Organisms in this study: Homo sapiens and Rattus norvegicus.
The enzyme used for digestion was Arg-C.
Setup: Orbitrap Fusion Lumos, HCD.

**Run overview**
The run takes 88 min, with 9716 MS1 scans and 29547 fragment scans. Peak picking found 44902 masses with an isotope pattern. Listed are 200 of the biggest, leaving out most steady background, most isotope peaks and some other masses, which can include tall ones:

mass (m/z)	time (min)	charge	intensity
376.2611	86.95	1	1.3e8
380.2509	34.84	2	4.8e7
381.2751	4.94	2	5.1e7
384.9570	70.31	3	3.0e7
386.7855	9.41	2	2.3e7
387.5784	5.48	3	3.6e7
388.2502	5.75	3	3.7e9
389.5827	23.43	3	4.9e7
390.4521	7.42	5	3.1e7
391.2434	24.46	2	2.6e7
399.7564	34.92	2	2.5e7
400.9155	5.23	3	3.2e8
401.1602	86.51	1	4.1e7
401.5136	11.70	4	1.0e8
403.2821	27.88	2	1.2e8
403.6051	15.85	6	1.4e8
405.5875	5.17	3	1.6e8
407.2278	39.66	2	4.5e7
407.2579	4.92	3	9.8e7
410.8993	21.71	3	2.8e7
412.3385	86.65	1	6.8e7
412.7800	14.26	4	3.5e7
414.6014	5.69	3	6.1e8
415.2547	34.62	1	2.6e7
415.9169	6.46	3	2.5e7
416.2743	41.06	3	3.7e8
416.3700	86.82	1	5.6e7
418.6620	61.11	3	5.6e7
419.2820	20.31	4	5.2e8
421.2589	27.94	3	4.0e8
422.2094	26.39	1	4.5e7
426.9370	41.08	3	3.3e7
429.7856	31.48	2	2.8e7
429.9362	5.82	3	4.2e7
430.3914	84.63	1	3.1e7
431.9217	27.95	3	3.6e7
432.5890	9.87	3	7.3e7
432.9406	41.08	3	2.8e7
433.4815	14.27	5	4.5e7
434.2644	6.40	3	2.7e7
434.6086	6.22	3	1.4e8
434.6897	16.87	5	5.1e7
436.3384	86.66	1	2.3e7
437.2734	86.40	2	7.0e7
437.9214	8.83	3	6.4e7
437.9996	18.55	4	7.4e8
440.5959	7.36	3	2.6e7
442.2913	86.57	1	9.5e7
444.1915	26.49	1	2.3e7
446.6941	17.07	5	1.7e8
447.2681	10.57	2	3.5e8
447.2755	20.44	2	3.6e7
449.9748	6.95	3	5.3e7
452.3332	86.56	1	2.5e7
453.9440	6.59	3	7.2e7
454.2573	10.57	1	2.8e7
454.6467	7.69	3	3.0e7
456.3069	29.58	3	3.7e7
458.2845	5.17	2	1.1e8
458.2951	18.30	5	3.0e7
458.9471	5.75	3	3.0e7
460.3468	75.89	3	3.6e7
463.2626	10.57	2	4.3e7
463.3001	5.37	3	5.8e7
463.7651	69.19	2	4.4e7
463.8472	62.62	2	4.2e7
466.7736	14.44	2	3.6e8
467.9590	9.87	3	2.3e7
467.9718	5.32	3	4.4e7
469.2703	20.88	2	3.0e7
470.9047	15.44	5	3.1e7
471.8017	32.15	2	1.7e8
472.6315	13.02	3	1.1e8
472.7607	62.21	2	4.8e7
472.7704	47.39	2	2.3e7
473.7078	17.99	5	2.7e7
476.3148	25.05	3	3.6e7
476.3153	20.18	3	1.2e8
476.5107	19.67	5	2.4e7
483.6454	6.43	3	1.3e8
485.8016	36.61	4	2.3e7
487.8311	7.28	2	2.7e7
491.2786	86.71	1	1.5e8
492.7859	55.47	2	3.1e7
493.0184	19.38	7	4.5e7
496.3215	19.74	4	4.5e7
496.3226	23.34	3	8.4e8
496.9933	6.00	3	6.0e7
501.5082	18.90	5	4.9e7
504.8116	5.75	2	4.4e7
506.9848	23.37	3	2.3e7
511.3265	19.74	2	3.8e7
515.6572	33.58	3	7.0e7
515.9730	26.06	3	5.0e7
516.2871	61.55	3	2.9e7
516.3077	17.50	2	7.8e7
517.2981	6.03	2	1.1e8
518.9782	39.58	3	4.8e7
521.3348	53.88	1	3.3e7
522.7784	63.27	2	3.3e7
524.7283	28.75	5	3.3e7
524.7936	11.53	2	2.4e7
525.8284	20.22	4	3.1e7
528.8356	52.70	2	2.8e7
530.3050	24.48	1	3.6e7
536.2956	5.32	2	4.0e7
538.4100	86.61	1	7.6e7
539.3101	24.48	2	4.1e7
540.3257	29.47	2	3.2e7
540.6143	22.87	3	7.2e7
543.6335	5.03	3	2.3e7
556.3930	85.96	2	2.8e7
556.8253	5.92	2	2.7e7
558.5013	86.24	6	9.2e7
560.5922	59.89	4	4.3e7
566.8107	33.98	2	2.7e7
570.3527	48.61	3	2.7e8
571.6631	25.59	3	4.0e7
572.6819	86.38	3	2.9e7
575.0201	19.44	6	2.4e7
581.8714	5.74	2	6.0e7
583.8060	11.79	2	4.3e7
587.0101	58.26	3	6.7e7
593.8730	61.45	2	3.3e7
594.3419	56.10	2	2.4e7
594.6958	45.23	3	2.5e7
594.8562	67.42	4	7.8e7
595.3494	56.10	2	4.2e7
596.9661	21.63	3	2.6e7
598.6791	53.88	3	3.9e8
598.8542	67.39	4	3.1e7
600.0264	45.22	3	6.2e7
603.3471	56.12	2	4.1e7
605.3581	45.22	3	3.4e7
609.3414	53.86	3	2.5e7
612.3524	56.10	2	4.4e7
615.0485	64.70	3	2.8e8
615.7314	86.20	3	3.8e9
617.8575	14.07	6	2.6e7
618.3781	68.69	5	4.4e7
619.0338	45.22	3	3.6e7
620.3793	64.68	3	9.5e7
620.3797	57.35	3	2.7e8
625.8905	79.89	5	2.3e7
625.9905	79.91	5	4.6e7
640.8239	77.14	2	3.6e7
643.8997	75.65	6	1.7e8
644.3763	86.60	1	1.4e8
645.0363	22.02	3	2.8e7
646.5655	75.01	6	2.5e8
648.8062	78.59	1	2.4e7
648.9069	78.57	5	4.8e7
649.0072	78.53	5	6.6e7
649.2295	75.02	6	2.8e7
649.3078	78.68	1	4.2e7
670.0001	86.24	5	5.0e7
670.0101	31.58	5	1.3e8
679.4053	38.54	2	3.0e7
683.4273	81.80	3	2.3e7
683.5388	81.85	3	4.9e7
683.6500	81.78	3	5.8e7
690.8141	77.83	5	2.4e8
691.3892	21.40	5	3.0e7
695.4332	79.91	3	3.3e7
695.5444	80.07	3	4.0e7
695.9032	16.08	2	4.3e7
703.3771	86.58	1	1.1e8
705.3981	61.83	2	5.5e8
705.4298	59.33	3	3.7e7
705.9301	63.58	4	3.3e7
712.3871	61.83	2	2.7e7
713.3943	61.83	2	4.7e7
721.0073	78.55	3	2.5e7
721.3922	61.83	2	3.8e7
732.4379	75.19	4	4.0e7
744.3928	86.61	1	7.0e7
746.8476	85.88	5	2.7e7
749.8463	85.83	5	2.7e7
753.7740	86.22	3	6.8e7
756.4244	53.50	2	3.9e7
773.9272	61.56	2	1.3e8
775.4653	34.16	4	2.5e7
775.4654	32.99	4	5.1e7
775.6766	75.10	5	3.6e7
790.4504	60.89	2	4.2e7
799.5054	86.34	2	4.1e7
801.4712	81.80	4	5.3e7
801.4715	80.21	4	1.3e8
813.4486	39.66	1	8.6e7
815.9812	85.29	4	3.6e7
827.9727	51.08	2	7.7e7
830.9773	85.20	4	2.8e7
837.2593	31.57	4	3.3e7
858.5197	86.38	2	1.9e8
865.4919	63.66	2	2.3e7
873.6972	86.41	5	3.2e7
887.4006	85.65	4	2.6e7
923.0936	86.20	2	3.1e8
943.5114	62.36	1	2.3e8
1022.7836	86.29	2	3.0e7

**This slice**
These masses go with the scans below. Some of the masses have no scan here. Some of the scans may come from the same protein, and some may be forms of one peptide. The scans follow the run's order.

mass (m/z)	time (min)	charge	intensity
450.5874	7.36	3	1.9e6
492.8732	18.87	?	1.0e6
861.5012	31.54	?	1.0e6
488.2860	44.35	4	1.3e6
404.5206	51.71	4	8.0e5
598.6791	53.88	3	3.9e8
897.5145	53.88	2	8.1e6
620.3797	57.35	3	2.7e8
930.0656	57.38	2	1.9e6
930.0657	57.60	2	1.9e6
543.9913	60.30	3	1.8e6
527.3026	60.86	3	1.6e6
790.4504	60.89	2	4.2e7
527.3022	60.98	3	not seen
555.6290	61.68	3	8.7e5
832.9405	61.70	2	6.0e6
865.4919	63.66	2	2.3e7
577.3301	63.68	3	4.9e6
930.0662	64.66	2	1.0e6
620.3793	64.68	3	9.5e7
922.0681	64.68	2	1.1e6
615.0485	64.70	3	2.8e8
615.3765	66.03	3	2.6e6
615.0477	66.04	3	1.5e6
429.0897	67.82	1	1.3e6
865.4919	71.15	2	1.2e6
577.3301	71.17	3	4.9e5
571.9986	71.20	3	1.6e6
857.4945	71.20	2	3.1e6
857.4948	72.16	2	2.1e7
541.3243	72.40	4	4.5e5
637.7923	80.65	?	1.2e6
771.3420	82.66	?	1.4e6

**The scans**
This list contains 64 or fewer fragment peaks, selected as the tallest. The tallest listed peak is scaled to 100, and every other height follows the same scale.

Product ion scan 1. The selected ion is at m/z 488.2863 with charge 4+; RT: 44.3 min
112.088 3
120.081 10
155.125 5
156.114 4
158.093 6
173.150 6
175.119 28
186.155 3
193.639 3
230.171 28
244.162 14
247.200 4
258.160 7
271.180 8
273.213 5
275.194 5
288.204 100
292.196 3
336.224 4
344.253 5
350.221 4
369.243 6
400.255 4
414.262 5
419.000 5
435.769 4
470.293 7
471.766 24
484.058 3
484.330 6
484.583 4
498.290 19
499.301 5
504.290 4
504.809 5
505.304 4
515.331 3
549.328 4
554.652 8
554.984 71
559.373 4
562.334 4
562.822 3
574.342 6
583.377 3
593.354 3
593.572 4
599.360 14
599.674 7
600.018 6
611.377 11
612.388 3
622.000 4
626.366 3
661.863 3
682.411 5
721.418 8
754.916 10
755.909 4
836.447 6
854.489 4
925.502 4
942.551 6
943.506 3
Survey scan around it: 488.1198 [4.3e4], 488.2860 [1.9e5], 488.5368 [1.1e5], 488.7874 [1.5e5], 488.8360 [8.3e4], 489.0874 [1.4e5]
Matched peaks: 288.204: y2, 554.984: b10+++, 230.171: tag ion, 175.119: y1, 471.766: b6++, 498.290: b2-NH3, 611.377: b3-NH3, 120.081: Imm-F, 271.180: y2-NH3, 258.160: b2++, 574.342: K[TMT6plex]TD internal, 158.093: y1-NH3, 504.809: y6++, 682.411: b4-NH3, 350.221: b4++, 925.502: b6-NH3, 112.088: Imm-R-NH3, 193.639: b1++, 661.863: y9++
Putative peptide: [TMT6plex]-REIAQDFK[TMT6plex]TDLR 0.99

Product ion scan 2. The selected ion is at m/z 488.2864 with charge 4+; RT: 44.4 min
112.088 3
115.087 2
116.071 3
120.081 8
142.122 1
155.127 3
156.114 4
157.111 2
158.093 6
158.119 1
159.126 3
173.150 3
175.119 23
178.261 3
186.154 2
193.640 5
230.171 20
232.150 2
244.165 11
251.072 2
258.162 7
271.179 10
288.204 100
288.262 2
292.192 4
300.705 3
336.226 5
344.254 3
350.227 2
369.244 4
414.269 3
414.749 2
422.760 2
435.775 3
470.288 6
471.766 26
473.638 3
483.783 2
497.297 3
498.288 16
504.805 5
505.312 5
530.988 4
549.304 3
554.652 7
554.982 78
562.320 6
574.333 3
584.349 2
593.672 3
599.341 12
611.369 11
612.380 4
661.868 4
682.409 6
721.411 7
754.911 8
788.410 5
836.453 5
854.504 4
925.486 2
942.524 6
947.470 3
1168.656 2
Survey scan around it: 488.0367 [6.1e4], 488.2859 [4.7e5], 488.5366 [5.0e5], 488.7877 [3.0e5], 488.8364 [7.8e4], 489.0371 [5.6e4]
The same precursor as scan 1 and at about the same time. The peaks in common include scan 1's b2++, b4++, b6++, b10+++, y1, y2, y6++ and y9++.
Matched peaks: 288.204: y2, 554.982: b10+++, 471.766: b6++, 175.119: y1, 230.171: tag ion, 498.288: b2-NH3, 611.369: b3-NH3, 271.179: y2-NH3, 120.081: Imm-F, 721.411: DFK[TMT6plex]T internal, 258.162: b2++, 682.409: b4-NH3, 158.093: y1-NH3, 942.524: b6, 562.320: y7++, 193.640: b1++, 504.805: y6++, 661.868: y9++, 112.088: Imm-R-NH3, 483.783: parent-H2O++++, 350.227: b4++, 422.760: y5-NH3++
Putative peptide: [TMT6plex]-REIAQDFK[TMT6plex]TDLR 0.99

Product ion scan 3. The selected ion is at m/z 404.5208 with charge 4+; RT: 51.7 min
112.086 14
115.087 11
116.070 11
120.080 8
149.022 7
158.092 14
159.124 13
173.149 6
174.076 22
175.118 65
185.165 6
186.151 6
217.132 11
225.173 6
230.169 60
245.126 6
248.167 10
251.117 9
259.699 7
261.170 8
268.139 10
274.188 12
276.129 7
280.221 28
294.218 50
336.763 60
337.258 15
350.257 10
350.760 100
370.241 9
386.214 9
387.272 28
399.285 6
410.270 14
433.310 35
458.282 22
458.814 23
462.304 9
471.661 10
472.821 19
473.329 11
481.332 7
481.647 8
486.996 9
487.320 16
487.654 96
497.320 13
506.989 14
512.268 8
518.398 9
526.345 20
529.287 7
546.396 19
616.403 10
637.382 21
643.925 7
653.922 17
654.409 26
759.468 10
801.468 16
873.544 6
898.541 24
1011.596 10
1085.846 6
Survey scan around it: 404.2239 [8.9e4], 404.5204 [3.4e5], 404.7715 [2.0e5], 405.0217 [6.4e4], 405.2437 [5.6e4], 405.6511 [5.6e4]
Matched peaks: 350.760: b2++, 175.118: y1, 230.169: tag ion, 294.218: b1++, 387.272: y3, 654.409: y5-NH3, 458.282: y7++, 526.345: y4-NH3, 472.821: b4++, 801.468: y6-NH3, 158.092: y1-NH3, 410.270: b6+++, 112.086: Imm-R-NH3, 497.320: QRLV internal, 274.188: y2, 120.080: Imm-F, 529.287: PFQR internal, 399.285: b3++
Putative peptide: [TMT6plex]-K[TMT6plex]LPFQRLVR 0.99

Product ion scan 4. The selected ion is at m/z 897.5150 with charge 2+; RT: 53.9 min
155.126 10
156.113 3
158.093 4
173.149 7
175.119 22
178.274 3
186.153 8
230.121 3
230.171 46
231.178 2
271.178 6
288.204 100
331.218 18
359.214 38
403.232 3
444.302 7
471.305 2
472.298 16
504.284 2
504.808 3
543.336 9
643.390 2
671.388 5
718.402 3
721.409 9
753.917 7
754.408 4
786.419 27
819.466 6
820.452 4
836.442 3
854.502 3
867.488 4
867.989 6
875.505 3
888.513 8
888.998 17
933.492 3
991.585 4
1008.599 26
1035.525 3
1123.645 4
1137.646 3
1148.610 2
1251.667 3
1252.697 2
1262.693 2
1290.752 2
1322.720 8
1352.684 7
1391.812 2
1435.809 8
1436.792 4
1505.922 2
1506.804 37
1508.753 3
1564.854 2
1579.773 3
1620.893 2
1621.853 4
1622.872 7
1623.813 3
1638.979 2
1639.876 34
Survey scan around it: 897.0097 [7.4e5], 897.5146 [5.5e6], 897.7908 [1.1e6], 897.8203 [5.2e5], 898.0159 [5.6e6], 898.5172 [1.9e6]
Against scan 1, this peptide measures about 156.10 Da lighter. Recurring here: that scan's y1, y2 and y6++.
Matched peaks: 288.204: y2, 230.171: tag ion, 359.214: b1, 1506.804: b9, 786.419: b5, 1008.599: y6, 175.119: y1, 331.218: a1, 888.998: parent-NH3++, 472.298: b2, 721.409: DFK[TMT6plex]T internal, 543.336: b3, 888.513: parent-H2O++, 1322.720: y9, 1435.809: y10, 753.917: b9++, 444.302: a2, 271.178: y2-NH3, 671.388: b4, 991.585: y6-NH3, 158.093: y1-NH3, 1123.645: y7, 933.492: b6, 1251.667: y8, 718.402: y10++, 504.808: y6++, 403.232: y3, 1391.812: b8, 1290.752: b7, 504.284: y4
Putative peptide: [TMT6plex]-EIAQDFK[TMT6plex]TDLR 0.99

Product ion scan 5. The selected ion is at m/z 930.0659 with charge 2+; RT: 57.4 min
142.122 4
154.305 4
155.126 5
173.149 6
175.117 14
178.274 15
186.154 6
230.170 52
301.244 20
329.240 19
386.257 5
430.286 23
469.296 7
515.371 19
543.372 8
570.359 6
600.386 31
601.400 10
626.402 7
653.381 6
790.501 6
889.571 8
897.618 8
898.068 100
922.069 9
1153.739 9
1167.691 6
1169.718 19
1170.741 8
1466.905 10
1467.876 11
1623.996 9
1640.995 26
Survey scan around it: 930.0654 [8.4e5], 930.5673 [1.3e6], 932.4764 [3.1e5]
Matched peaks: 898.068: parent-CH4SO++, 230.170: tag ion, 600.386: y5, 430.286: b2, 301.244: a1, 515.371: a3, 329.240: b1, 1169.718: y8, 175.117: y1, 543.372: b3
Putative peptide: [TMT6plex]-VTIM[Oxidation]PK[TMT6plex]DIQLAR 0.99

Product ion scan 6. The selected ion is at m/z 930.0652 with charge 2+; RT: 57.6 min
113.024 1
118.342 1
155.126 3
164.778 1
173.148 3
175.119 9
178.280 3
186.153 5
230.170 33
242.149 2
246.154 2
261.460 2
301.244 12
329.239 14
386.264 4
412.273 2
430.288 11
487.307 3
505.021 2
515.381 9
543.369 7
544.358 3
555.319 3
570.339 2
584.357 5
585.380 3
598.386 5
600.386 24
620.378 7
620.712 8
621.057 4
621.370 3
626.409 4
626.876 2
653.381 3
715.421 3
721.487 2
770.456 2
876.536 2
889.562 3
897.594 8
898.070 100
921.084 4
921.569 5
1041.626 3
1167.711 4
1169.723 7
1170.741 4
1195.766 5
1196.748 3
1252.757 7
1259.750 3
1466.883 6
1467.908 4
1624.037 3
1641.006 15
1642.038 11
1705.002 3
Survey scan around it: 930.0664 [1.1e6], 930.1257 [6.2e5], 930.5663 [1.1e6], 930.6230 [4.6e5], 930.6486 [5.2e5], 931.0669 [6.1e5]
The same precursor as scan 5 and at about the same time. The peaks in common include scan 5's b1, b2, b3, y1, y5 and y8.
Matched peaks: 898.070: parent-CH4SO++, 230.170: tag ion, 600.386: y5, 329.239: b1, 301.244: a1, 430.288: b2, 515.381: a3, 175.119: y1, 1252.757: y9-CH4SO, 543.369: b3, 1169.723: y8, 626.409: b4-CH4SO, 621.370: b7-H2O++, 487.307: y4, 1259.750: b7, 715.421: y6, 246.154: y2, 412.273: b2-H2O
Putative peptide: [TMT6plex]-VTIM[Oxidation]PK[TMT6plex]DIQLAR 0.99

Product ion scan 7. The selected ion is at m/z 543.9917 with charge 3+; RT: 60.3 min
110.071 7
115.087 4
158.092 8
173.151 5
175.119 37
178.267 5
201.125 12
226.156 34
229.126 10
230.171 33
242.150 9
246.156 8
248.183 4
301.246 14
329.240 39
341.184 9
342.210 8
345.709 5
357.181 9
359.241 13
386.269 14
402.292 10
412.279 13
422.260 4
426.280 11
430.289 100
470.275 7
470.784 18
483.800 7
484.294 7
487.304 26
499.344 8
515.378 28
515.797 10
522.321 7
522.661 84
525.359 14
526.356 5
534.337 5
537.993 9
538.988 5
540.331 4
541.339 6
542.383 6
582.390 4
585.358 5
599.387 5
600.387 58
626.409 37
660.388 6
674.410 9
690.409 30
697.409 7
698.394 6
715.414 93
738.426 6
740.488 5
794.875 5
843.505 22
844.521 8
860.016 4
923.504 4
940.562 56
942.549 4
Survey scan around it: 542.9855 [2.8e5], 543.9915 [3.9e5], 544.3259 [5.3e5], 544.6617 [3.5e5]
Compared with scan 6, this peptide measures about 229.16 Da lighter. Shared peaks include that scan's y1, y2, y4, y5 and y6. Moved by the same mass: scan 6's b2 to 201.125.
Matched peaks: 715.414: y6, 522.661: parent-CH4SO+++, 600.387: y5, 175.119: y1, 230.171: tag ion, 487.304: y4, 359.241: y3, 201.125: b2, 229.126: y2-NH3, 515.797: b7++, 357.181: DIQ internal, 537.993: parent-H2O+++, 246.156: y2, 158.092: y1-NH3, 342.210: y3-NH3, 470.275: y4-NH3, 697.409: y6-H2O, 698.394: y6-NH3, 585.358: y8++
Putative peptide: VTIM[Oxidation]PK[TMT6plex]DIQLAR 0.99

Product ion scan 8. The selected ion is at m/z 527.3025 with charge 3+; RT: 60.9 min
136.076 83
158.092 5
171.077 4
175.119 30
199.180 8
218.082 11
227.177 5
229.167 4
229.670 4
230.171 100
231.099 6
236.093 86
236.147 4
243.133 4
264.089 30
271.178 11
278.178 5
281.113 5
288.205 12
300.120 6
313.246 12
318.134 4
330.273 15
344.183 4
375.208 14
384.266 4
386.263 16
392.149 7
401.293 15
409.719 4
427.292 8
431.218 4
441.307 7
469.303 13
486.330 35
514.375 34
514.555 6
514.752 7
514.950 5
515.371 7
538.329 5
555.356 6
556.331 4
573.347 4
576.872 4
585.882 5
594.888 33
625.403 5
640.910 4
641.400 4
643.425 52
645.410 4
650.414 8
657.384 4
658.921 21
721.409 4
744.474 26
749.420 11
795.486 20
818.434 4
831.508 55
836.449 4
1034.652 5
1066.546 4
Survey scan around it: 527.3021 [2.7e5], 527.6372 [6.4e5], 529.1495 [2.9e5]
Matched peaks: 136.076: Imm-Y, 831.508: y7, 643.425: y5, 514.375: y4, 175.119: y1, 744.474: y6, 401.293: y3, 375.208: b3++, 288.205: y2, 271.178: y2-NH3, 749.420: b3, 158.092: y1-NH3, 625.403: y5-H2O, 836.449: b4, 318.134: STE internal, 409.719: b4-H2O++, 384.266: y3-NH3, 1066.546: b6, 431.218: STEL internal, 818.434: b4-H2O, 721.409: a3
Putative peptide: [TMT6plex]-YQK[Succinyl]STELLIR 0.85

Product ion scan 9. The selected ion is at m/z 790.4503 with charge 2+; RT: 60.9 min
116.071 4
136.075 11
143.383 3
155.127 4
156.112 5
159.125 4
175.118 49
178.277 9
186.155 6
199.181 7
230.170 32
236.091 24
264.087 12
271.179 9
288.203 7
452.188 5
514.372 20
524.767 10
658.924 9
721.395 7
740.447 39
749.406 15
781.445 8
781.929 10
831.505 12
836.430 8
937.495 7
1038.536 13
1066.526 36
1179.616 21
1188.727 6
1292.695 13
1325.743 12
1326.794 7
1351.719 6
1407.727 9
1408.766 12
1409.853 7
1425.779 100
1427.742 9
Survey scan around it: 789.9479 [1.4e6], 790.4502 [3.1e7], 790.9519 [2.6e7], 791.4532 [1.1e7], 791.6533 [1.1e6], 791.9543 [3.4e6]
The same neutral mass as scan 8, at another charge and at about the same time. Shared peaks include scan 8's b3, b4, b6, y1, y2, y4 and y7.
Matched peaks: 175.118: y1, 1066.526: b6, 230.170: tag ion, 1179.616: b7, 514.372: y4, 749.406: b3, 1292.695: b8, 1038.536: a6, 831.505: y7, 136.075: Imm-Y, 781.929: parent-NH3++, 524.767: b6-H2O++, 271.179: y2-NH3, 836.430: b4, 781.445: parent-H2O++, 937.495: b5, 288.203: y2
Putative peptide: [TMT6plex]-YQK[Succinyl]STELLIR 0.90

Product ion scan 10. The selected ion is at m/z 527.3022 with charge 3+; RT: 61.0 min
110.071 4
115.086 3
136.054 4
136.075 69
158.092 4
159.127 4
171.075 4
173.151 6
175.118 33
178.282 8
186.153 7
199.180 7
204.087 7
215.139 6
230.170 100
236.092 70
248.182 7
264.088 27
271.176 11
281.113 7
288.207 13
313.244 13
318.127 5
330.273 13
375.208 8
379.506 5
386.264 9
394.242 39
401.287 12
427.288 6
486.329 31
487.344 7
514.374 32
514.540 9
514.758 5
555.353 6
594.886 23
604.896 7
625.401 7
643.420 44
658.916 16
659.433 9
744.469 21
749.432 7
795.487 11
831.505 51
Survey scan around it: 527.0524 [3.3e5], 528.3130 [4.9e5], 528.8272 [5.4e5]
Same precursor as scan 8 and at about the same time. Shared peaks include scan 8's b3++, y1, y2, y3, y4, y5, y6 and y7.
Matched peaks: 230.170: tag ion, 136.075: Imm-Y, 831.505: y7, 643.420: y5, 175.118: y1, 514.374: y4, 744.469: y6, 288.207: y2, 401.287: y3, 271.176: y2-NH3, 375.208: b3++, 625.401: y5-H2O, 158.092: y1-NH3
Putative peptide: [TMT6plex]-YQK[Succinyl]STELLIR 0.90

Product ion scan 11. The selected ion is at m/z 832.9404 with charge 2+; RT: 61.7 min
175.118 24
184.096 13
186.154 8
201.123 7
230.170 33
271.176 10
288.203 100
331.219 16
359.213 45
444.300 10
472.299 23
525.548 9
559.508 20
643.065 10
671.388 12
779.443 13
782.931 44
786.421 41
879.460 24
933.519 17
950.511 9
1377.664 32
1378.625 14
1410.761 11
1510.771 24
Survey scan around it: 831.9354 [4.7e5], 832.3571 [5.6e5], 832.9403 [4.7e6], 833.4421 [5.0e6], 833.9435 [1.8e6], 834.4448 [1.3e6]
Against scan 4, this peptide measures about 129.15 Da lighter. Recurring here: that scan's b1, b2, b4, b5, y1 and y2. Shifted by that mass: scan 4's b9 to 1377.664, y6 to 879.460.
Matched peaks: 288.203: y2, 359.213: b1, 786.421: b5, 230.170: tag ion, 1377.664: b9, 879.460: y6, 175.118: y1, 472.299: b2, 331.219: a1, 671.388: b4, 271.176: y2-NH3, 444.300: a2
Putative peptide: [TMT6plex]-EIAQDFK[Succinyl]TDLR 0.90

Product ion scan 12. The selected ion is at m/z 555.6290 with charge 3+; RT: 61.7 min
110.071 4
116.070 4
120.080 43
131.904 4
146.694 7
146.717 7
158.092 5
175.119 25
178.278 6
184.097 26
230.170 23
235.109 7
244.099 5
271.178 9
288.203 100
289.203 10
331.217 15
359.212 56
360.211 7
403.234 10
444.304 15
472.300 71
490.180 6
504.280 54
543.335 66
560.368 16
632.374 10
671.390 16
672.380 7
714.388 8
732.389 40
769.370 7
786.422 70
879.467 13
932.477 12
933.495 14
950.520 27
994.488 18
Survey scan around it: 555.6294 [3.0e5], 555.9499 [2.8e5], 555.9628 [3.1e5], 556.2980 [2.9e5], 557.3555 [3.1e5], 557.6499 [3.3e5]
The same neutral mass as scan 11, at another charge and at about the same time. Shared peaks include that scan's b1, b2, b4, b5, y1, y2 and y6.
Matched peaks: 288.203: y2, 472.300: b2, 786.422: b5, 543.335: b3, 359.212: b1, 504.280: y4, 120.080: Imm-F, 732.389: y5, 175.119: y1, 230.170: tag ion, 994.488: y7, 671.390: b4, 444.304: a2, 331.217: a1, 933.495: b6, 879.467: y6, 403.234: y3, 271.178: y2-NH3, 714.388: y5-H2O, 158.092: y1-NH3
Putative peptide: [TMT6plex]-EIAQDFK[Succinyl]TDLR 0.90

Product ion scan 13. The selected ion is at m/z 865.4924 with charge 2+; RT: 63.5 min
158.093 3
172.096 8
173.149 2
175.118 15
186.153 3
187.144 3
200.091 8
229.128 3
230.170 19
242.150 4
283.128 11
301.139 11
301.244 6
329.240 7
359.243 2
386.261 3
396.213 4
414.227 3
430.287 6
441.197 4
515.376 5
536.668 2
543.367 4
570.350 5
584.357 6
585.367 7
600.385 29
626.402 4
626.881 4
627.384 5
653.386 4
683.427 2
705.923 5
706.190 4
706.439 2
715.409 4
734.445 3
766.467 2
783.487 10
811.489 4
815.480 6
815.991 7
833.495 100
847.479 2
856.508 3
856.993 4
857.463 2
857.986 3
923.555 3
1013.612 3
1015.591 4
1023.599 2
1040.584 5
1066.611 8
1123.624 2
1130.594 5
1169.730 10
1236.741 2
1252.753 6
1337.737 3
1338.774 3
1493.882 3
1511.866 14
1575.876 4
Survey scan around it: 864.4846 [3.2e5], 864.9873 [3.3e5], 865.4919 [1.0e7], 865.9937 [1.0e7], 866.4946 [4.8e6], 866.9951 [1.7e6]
Compared with scan 7, the neutral mass is about 100.02 Da heavier. Recurring here: scan 7's y1, y3, y5 and y6.
Matched peaks: 833.495: parent-CH4SO++, 600.385: y5, 230.170: tag ion, 175.118: y1, 329.240: b1, 301.244: a1, 430.287: b2, 515.376: a3, 1130.594: b7, 1040.584: y8, 856.993: parent-NH3++, 543.367: b3, 715.409: y6, 441.197: PK[Succinyl]D internal, 1337.737: y11-CH4SO, 158.093: y1-NH3, 229.128: y2-NH3, 359.243: y3
Putative peptide: [TMT6plex]-VTIM[Oxidation]PK[Succinyl]DIQLAR 0.90

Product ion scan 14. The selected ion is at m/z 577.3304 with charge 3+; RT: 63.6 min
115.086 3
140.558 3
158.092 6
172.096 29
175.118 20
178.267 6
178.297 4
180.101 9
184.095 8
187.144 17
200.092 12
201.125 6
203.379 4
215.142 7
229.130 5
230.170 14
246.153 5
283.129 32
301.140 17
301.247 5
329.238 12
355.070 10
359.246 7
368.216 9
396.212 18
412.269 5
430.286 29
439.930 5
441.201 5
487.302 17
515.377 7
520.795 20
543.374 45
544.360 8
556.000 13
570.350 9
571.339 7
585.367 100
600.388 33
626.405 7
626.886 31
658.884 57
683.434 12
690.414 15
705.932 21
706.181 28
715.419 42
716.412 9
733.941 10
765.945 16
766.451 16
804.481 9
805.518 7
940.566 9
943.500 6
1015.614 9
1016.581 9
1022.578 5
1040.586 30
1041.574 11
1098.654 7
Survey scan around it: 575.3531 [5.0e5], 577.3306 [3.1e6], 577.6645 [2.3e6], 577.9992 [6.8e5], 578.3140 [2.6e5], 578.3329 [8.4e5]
The same neutral mass as scan 13, at another charge and at about the same time. Shared peaks include scan 13's b1, b2, b3, y1, y3, y5, y6 and y8.
Matched peaks: 543.374: b3, 715.419: y6, 600.388: y5, 1040.586: y8, 430.286: b2, 175.118: y1, 520.795: y8++, 487.302: y4, 690.414: b4, 230.170: tag ion, 556.000: parent-CH4SO+++, 329.238: b1, 359.246: y3, 515.377: a3, 571.339: parent-H2O+++, 158.092: y1-NH3, 1022.578: y8-H2O, 412.269: b2-H2O, 441.201: PK[Succinyl]D internal, 246.153: y2, 229.130: y2-NH3, 301.247: a1
Putative peptide: [TMT6plex]-VTIM[Oxidation]PK[Succinyl]DIQLAR 0.90

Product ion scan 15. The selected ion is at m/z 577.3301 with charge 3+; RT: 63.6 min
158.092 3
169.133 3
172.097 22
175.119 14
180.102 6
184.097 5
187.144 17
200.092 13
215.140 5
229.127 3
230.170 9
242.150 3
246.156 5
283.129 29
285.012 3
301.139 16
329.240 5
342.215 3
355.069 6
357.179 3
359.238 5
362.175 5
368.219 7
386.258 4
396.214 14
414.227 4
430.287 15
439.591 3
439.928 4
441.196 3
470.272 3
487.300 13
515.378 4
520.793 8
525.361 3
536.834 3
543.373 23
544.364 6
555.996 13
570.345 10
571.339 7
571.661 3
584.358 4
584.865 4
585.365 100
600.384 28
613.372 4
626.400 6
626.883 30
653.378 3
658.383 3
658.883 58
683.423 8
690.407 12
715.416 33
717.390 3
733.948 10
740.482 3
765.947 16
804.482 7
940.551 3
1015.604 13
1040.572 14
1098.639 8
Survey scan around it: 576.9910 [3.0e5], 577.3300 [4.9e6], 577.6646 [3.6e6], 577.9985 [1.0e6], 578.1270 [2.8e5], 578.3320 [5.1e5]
The same precursor as scan 14 and at about the same time. Recurring here: scan 14's y1, y2, y3, y4, y5, y6, y8 and y8++.
Matched peaks: 715.416: y6, 600.384: y5, 543.373: b3, 430.287: b2, 175.119: y1, 1040.572: y8, 487.300: y4, 555.996: parent-CH4SO+++, 690.407: b4, 230.170: tag ion, 520.793: y8++, 329.240: b1, 359.238: y3, 246.156: y2, 362.175: TIM[Oxidation] internal, 515.378: a3, 229.127: y2-NH3, 441.196: PK[Succinyl]D internal, 158.092: y1-NH3, 525.361: b3-H2O, 342.215: y3-NH3, 571.661: parent-NH3+++, 470.272: y4-NH3, 357.179: DIQ internal
Putative peptide: [TMT6plex]-VTIM[Oxidation]PK[Succinyl]DIQLAR 0.90

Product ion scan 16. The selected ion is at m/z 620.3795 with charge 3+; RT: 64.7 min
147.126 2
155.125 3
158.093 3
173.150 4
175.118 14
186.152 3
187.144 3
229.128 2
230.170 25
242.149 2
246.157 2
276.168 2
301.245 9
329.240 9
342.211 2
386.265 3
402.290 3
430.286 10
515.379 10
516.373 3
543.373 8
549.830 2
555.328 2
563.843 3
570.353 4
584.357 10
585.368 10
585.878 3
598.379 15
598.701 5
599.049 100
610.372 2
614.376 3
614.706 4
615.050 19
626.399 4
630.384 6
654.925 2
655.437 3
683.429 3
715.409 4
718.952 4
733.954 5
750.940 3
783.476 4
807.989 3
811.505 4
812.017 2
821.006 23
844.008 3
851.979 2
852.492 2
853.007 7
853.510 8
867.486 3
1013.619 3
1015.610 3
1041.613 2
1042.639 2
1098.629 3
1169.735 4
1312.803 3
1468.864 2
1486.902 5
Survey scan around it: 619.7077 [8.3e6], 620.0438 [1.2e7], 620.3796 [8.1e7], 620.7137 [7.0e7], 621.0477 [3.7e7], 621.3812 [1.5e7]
The same neutral mass as scan 5, in a different charge state, but 7 min later. Recurring here: that scan's b1, b2, b3, y1 and y8.
Matched peaks: 599.049: parent-CH4SO+++, 230.170: tag ion, 175.118: y1, 585.368: y8++, 515.379: a3, 430.286: b2, 301.245: a1, 329.240: b1, 543.373: b3, 630.384: b7++, 1169.735: y8, 614.706: parent-NH3+++, 715.409: y6, 402.290: a2, 750.940: b9++, 158.093: y1-NH3, 683.429: PK[TMT6plex]DI internal, 614.376: parent-H2O+++, 342.211: y3-NH3, 246.157: y2, 229.128: y2-NH3
Putative peptide: [TMT6plex]-VTIM[Oxidation]PK[TMT6plex]DIQLAR 0.99

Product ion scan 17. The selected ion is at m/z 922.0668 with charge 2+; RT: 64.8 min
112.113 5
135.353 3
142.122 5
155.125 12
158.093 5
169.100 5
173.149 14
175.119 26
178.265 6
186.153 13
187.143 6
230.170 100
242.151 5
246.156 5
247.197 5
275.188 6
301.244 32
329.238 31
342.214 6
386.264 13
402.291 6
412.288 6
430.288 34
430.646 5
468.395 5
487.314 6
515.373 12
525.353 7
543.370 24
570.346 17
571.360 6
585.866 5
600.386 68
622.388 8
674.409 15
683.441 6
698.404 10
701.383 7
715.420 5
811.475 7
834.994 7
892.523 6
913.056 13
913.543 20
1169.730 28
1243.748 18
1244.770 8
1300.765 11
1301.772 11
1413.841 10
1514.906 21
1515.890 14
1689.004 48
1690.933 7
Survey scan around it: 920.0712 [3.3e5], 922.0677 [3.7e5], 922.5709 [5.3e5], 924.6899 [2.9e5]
Relative to scan 6, the neutral mass is about 16.00 Da lighter. The peaks in common include scan 6's b1, b2, b3, y1, y2, y5, y6 and y8. Shifted by that mass: scan 6's b7 to 1243.748.
Matched peaks: 230.170: tag ion, 600.386: y5, 430.288: b2, 301.244: a1, 329.238: b1, 1169.730: y8, 175.119: y1, 543.370: b3, 1514.906: y11, 913.543: parent-NH3++, 1243.748: b7, 570.346: PK[TMT6plex]D internal, 674.409: b4, 913.056: parent-H2O++, 515.373: a3, 1301.772: y9 13C, 1300.765: y9, 1413.841: y10, 622.388: b7++, 701.383: MPK[TMT6plex]D internal, 834.994: b11++, 525.353: b3-H2O, 402.291: a2, 342.214: y3-NH3, 242.151: IQ internal, 246.156: y2, 715.420: y6, 158.093: y1-NH3
Putative peptide: [TMT6plex]-VTIMPK[TMT6plex]DIQLAR 0.99

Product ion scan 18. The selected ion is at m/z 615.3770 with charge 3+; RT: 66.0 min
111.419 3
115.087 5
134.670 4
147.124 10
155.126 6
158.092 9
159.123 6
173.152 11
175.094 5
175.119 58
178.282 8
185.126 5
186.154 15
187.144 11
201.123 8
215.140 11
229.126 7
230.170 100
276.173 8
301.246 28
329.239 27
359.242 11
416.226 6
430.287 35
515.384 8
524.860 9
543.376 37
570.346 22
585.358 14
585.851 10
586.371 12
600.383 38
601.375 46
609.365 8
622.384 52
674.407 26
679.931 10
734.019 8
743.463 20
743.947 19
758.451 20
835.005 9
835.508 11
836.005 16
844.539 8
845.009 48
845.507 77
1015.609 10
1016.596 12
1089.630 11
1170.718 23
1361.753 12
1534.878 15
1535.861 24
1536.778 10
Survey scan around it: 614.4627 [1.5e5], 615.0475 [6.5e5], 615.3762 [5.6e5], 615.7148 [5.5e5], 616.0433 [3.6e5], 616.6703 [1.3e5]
Against scan 17, the neutral mass is about 0.99 Da heavier. Shared peaks include scan 17's b1, b2, b3, b4, b7++ and y1. Moved by the same mass, divided by the ion's charge: scan 17's b11++ to 835.508, y5 to 601.375, y8 to 1170.718.
Matched peaks: 230.170: tag ion, 175.119: y1, 622.384: b7++, 601.375: y5, 543.376: b3, 430.287: b2, 301.246: a1, 329.239: b1, 674.407: b4, 1170.718: y8, 570.346: PK[TMT6plex]D internal, 758.451: y11++, 836.005: b11++ 13C, 359.242: y3, 835.508: b11++, 585.851: y8++, 158.092: y1-NH3, 609.365: parent-H2O+++, 515.384: a3, 229.126: y2-NH3
Putative peptide: [TMT6plex]-VTIMPK[TMT6plex]DIQ[Deamidated]LAR 0.95

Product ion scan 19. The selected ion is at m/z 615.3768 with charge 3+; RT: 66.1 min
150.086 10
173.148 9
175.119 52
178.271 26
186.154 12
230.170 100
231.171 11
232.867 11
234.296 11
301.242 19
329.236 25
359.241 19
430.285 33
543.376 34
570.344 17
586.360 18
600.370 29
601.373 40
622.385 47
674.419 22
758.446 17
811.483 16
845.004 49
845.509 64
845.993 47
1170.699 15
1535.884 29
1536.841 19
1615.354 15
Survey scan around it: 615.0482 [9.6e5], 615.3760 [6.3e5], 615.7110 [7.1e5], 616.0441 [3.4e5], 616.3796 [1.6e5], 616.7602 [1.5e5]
The same precursor as scan 18 and at about the same time. The peaks in common include that scan's b3, b4, b7++, y1, y3, y5, y8 and y11++.
Matched peaks: 230.170: tag ion, 175.119: y1, 622.385: b7++, 601.373: y5, 543.376: b3, 430.285: b2, 329.236: b1, 674.419: b4, 301.242: a1, 359.241: y3, 586.360: MPK[TMT6plex] internal, 570.344: PK[TMT6plex]D internal, 758.446: y11++, 1170.699: y8, 231.171: tag ion 13C
Putative peptide: [TMT6plex]-VTIMPK[TMT6plex]DIQ[Deamidated]LAR 0.98

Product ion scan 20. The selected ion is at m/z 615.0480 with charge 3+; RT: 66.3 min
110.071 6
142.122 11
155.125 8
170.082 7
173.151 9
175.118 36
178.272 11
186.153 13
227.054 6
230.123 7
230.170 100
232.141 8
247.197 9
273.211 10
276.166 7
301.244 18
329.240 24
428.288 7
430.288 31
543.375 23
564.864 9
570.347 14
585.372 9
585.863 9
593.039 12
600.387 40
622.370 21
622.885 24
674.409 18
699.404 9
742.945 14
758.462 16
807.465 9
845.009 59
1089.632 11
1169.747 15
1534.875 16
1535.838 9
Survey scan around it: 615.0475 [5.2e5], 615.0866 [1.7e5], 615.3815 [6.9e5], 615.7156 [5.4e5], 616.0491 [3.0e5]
Same neutral mass as scan 17, in a different charge state, but 2 min later. Recurring here: scan 17's b1, b2, b3, b4, y1 and y5.
Matched peaks: 230.170: tag ion, 600.387: y5, 175.118: y1, 430.288: b2, 329.240: b1, 543.375: b3, 622.370: b7++, 301.244: a1, 674.409: b4, 742.945: b9++, 570.347: PK[TMT6plex]D internal, 585.372: y8++, 564.864: b6++
Putative peptide: [TMT6plex]-VTIMPK[TMT6plex]DIQLAR 0.99

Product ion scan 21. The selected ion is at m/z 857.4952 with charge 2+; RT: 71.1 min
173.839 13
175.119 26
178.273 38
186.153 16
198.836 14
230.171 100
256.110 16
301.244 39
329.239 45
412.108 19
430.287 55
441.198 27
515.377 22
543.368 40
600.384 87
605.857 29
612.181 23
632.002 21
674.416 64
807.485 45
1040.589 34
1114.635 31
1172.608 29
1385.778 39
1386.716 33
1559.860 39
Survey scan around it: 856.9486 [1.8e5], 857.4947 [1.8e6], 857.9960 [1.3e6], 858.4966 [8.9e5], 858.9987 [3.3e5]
Against scan 15, the neutral mass is about 15.99 Da lighter. Recurring here: scan 15's b1, b2, b3, y1 and y5. Moved by the same mass: scan 15's b4 to 674.416.
Matched peaks: 230.171: tag ion, 600.384: y5, 674.416: b4, 430.287: b2, 329.239: b1, 543.368: b3, 301.244: a1, 441.198: PK[Succinyl]D internal, 175.119: y1, 515.377: a3
Putative peptide: [TMT6plex]-VTIMPK[Succinyl]DIQLAR 0.90

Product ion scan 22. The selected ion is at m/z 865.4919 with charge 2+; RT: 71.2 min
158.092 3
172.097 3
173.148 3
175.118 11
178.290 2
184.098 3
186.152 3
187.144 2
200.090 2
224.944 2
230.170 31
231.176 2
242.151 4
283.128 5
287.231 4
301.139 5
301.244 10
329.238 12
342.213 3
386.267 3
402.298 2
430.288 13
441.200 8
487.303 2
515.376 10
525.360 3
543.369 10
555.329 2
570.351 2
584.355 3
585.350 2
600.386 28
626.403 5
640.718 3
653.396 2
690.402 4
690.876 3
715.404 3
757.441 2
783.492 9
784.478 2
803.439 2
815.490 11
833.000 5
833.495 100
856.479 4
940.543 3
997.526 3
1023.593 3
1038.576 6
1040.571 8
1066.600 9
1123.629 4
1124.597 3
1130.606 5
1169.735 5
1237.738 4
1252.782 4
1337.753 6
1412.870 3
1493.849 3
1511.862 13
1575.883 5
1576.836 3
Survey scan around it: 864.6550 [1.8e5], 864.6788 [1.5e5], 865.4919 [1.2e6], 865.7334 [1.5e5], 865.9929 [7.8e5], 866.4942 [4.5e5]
The same neutral mass as scan 14, in a different charge state, but 8 min later. The peaks in common include that scan's b2, b3, b4, y1, y4, y5, y6 and y8.
Matched peaks: 230.170: tag ion, 600.386: y5, 430.288: b2, 329.238: b1, 175.118: y1, 301.244: a1, 515.376: a3, 543.369: b3, 1066.600: b7-CH4SO, 441.200: PK[Succinyl]D internal, 1040.571: y8, 626.403: b4-CH4SO, 1130.606: b7, 690.402: b4, 856.479: parent-H2O++, 342.213: y3-NH3, 158.092: y1-NH3, 525.360: b3-H2O, 715.404: y6, 231.176: tag ion 13C, 402.298: a2, 487.303: y4
Putative peptide: [TMT6plex]-VTIM[Oxidation]PK[Succinyl]DIQLAR 0.90

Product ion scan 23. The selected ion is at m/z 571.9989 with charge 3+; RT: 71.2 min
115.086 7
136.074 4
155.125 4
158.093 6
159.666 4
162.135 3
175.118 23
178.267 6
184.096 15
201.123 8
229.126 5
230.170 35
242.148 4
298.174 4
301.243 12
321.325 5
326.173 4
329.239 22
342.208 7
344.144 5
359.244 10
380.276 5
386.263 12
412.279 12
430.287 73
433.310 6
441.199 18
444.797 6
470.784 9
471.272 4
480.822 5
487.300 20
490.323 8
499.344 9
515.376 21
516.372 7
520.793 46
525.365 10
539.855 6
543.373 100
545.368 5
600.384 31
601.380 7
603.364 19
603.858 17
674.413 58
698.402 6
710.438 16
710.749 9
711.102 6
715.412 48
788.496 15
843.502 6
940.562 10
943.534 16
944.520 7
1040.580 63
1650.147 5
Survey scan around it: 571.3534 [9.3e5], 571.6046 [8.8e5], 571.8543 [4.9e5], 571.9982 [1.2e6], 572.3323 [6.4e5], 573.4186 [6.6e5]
Same neutral mass as scan 21, in a different charge state and at about the same time. The peaks in common include scan 21's b1, b2, b3, b4, y1 and y5.
Matched peaks: 543.373: b3, 430.287: b2, 1040.580: y8, 674.413: b4, 715.412: y6, 520.793: y8++, 230.170: tag ion, 600.384: y5, 175.118: y1, 329.239: b1, 515.376: a3, 487.300: y4, 441.199: PK[Succinyl]D internal, 943.534: y7, 301.243: a1, 412.279: b2-H2O, 359.244: y3, 525.365: b3-H2O, 158.093: y1-NH3, 229.126: y2-NH3, 344.144: K[Succinyl]D internal, 242.148: IQ internal, 298.174: PK[Succinyl]-CO internal, 326.173: PK[Succinyl] internal
Putative peptide: [TMT6plex]-VTIMPK[Succinyl]DIQLAR 0.90

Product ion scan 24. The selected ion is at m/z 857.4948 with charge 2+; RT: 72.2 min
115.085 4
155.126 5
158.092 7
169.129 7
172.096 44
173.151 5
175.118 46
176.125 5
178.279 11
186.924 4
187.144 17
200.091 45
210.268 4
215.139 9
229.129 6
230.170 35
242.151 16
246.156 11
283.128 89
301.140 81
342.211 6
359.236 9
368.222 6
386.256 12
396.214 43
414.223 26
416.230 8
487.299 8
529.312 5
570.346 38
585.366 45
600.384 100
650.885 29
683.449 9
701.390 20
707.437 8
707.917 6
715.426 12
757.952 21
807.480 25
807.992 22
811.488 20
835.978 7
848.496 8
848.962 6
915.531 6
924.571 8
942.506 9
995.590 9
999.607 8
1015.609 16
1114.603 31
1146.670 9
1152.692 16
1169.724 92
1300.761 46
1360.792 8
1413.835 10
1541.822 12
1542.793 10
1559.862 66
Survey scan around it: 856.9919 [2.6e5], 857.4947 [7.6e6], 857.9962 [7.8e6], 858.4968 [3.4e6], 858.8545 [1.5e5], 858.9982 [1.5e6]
Matched peaks: 600.384: y5, 175.118: y1, 230.170: tag ion, 1114.603: b7, 246.156: y2, 359.236: y3, 487.299: y4, 848.496: parent-H2O++, 158.092: y1-NH3, 229.129: y2-NH3, 342.211: y3-NH3
Putative peptide: [TMT6plex]-VTIMPK[Succinyl]DIQLAR 0.40

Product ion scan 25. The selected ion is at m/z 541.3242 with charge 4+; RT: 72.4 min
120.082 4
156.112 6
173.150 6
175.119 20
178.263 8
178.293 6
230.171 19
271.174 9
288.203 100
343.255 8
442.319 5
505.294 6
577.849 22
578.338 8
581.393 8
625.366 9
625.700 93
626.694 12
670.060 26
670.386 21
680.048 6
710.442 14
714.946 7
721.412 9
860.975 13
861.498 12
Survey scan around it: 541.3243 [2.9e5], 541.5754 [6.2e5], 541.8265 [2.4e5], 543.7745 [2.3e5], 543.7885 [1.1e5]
Compared with scan 2, this peptide measures about 212.15 Da heavier. The peaks in common include that scan's y1 and y2. Moved by the same mass, divided by the ion's charge: that scan's b6++ to 577.849 (b8++ here), b10+++ to 625.700 (b12+++ here).
Matched peaks: 288.203: y2, 625.700: b12+++, 577.849: b8++, 175.119: y1, 230.171: tag ion, 710.442: b4-NH3, 860.975: y12++, 721.412: DFK[TMT6plex]T internal, 271.174: y2-NH3, 581.393: b3-NH3, 343.255: b1, 442.319: b2, 120.082: Imm-F
Putative peptide: [TMT6plex]-LVREIAQDFK[TMT6plex]TDLR 0.75

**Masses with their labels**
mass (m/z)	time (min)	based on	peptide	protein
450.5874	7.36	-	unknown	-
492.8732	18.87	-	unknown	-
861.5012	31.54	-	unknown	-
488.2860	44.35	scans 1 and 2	[TMT6plex]-REIAQDFK[TMT6plex]TDLR	H3C1 (or a close relative)
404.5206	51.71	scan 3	[TMT6plex]-K[TMT6plex]LPFQRLVR	H3C1 (or a close relative)
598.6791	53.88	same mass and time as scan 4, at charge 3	[TMT6plex]-EIAQDFK[TMT6plex]TDLR	H3C1 (or a close relative)
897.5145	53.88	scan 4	[TMT6plex]-EIAQDFK[TMT6plex]TDLR	H3C1 (or a close relative)
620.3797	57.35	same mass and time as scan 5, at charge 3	[TMT6plex]-VTIM[Oxidation]PK[TMT6plex]DIQLAR	H3C1 (or a close relative)
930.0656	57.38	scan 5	[TMT6plex]-VTIM[Oxidation]PK[TMT6plex]DIQLAR	H3C1 (or a close relative)
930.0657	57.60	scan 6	[TMT6plex]-VTIM[Oxidation]PK[TMT6plex]DIQLAR	H3C1 (or a close relative)
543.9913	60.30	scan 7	VTIM[Oxidation]PK[TMT6plex]DIQLAR	H3C1 (or a close relative)
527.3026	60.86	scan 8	[TMT6plex]-YQK[Succinyl]STELLIR	H3C1 (or a close relative)
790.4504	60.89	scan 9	[TMT6plex]-YQK[Succinyl]STELLIR	H3C1 (or a close relative)
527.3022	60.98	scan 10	[TMT6plex]-YQK[Succinyl]STELLIR	H3C1 (or a close relative)
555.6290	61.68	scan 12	[TMT6plex]-EIAQDFK[Succinyl]TDLR	H3C1 (or a close relative)
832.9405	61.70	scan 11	[TMT6plex]-EIAQDFK[Succinyl]TDLR	H3C1 (or a close relative)
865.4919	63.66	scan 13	[TMT6plex]-VTIM[Oxidation]PK[Succinyl]DIQLAR	H3C1 (or a close relative)
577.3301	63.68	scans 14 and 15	[TMT6plex]-VTIM[Oxidation]PK[Succinyl]DIQLAR	H3C1 (or a close relative)
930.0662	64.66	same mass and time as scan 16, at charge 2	[TMT6plex]-VTIM[Oxidation]PK[TMT6plex]DIQLAR	H3C1 (or a close relative)
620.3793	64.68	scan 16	[TMT6plex]-VTIM[Oxidation]PK[TMT6plex]DIQLAR	H3C1 (or a close relative)
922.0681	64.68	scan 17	[TMT6plex]-VTIMPK[TMT6plex]DIQLAR	H3C1 (or a close relative)
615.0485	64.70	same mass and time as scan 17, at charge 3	[TMT6plex]-VTIMPK[TMT6plex]DIQLAR	H3C1 (or a close relative)
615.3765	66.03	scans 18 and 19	[TMT6plex]-VTIMPK[TMT6plex]DIQ[Deamidated]LAR	H3C1 (or a close relative)
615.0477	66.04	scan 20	[TMT6plex]-VTIMPK[TMT6plex]DIQLAR	H3C1 (or a close relative)
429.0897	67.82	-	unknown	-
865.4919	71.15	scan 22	[TMT6plex]-VTIM[Oxidation]PK[Succinyl]DIQLAR	H3C1 (or a close relative)
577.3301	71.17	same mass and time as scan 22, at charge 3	[TMT6plex]-VTIM[Oxidation]PK[Succinyl]DIQLAR	H3C1 (or a close relative)
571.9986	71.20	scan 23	[TMT6plex]-VTIMPK[Succinyl]DIQLAR	H3C1 (or a close relative)
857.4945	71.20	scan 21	[TMT6plex]-VTIMPK[Succinyl]DIQLAR	H3C1 (or a close relative)
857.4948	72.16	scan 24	[TMT6plex]-VTIMPK[Succinyl]DIQLAR (only a guess)	H3C1 (or a close relative), if the peptide is right
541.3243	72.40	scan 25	[TMT6plex]-LVREIAQDFK[TMT6plex]TDLR (uncertain)	H3C1 (or a close relative), if the peptide is right
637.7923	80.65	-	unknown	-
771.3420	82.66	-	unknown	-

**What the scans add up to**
- Scans 1, 2, 3, 4, 5, 6, 7, 8, 9, 10, 11, 12, 13, 14, 15, 16, 17, 18, 19, 20, 21, 22 and 23: 5 peptides of Histone H3.1 (H3C1, P68431, Homo sapiens). These scans cover residues 55-84 and 118-129 of its 136 residues. Each could also come from a close relative. Scans 24 and 25 may belong here too.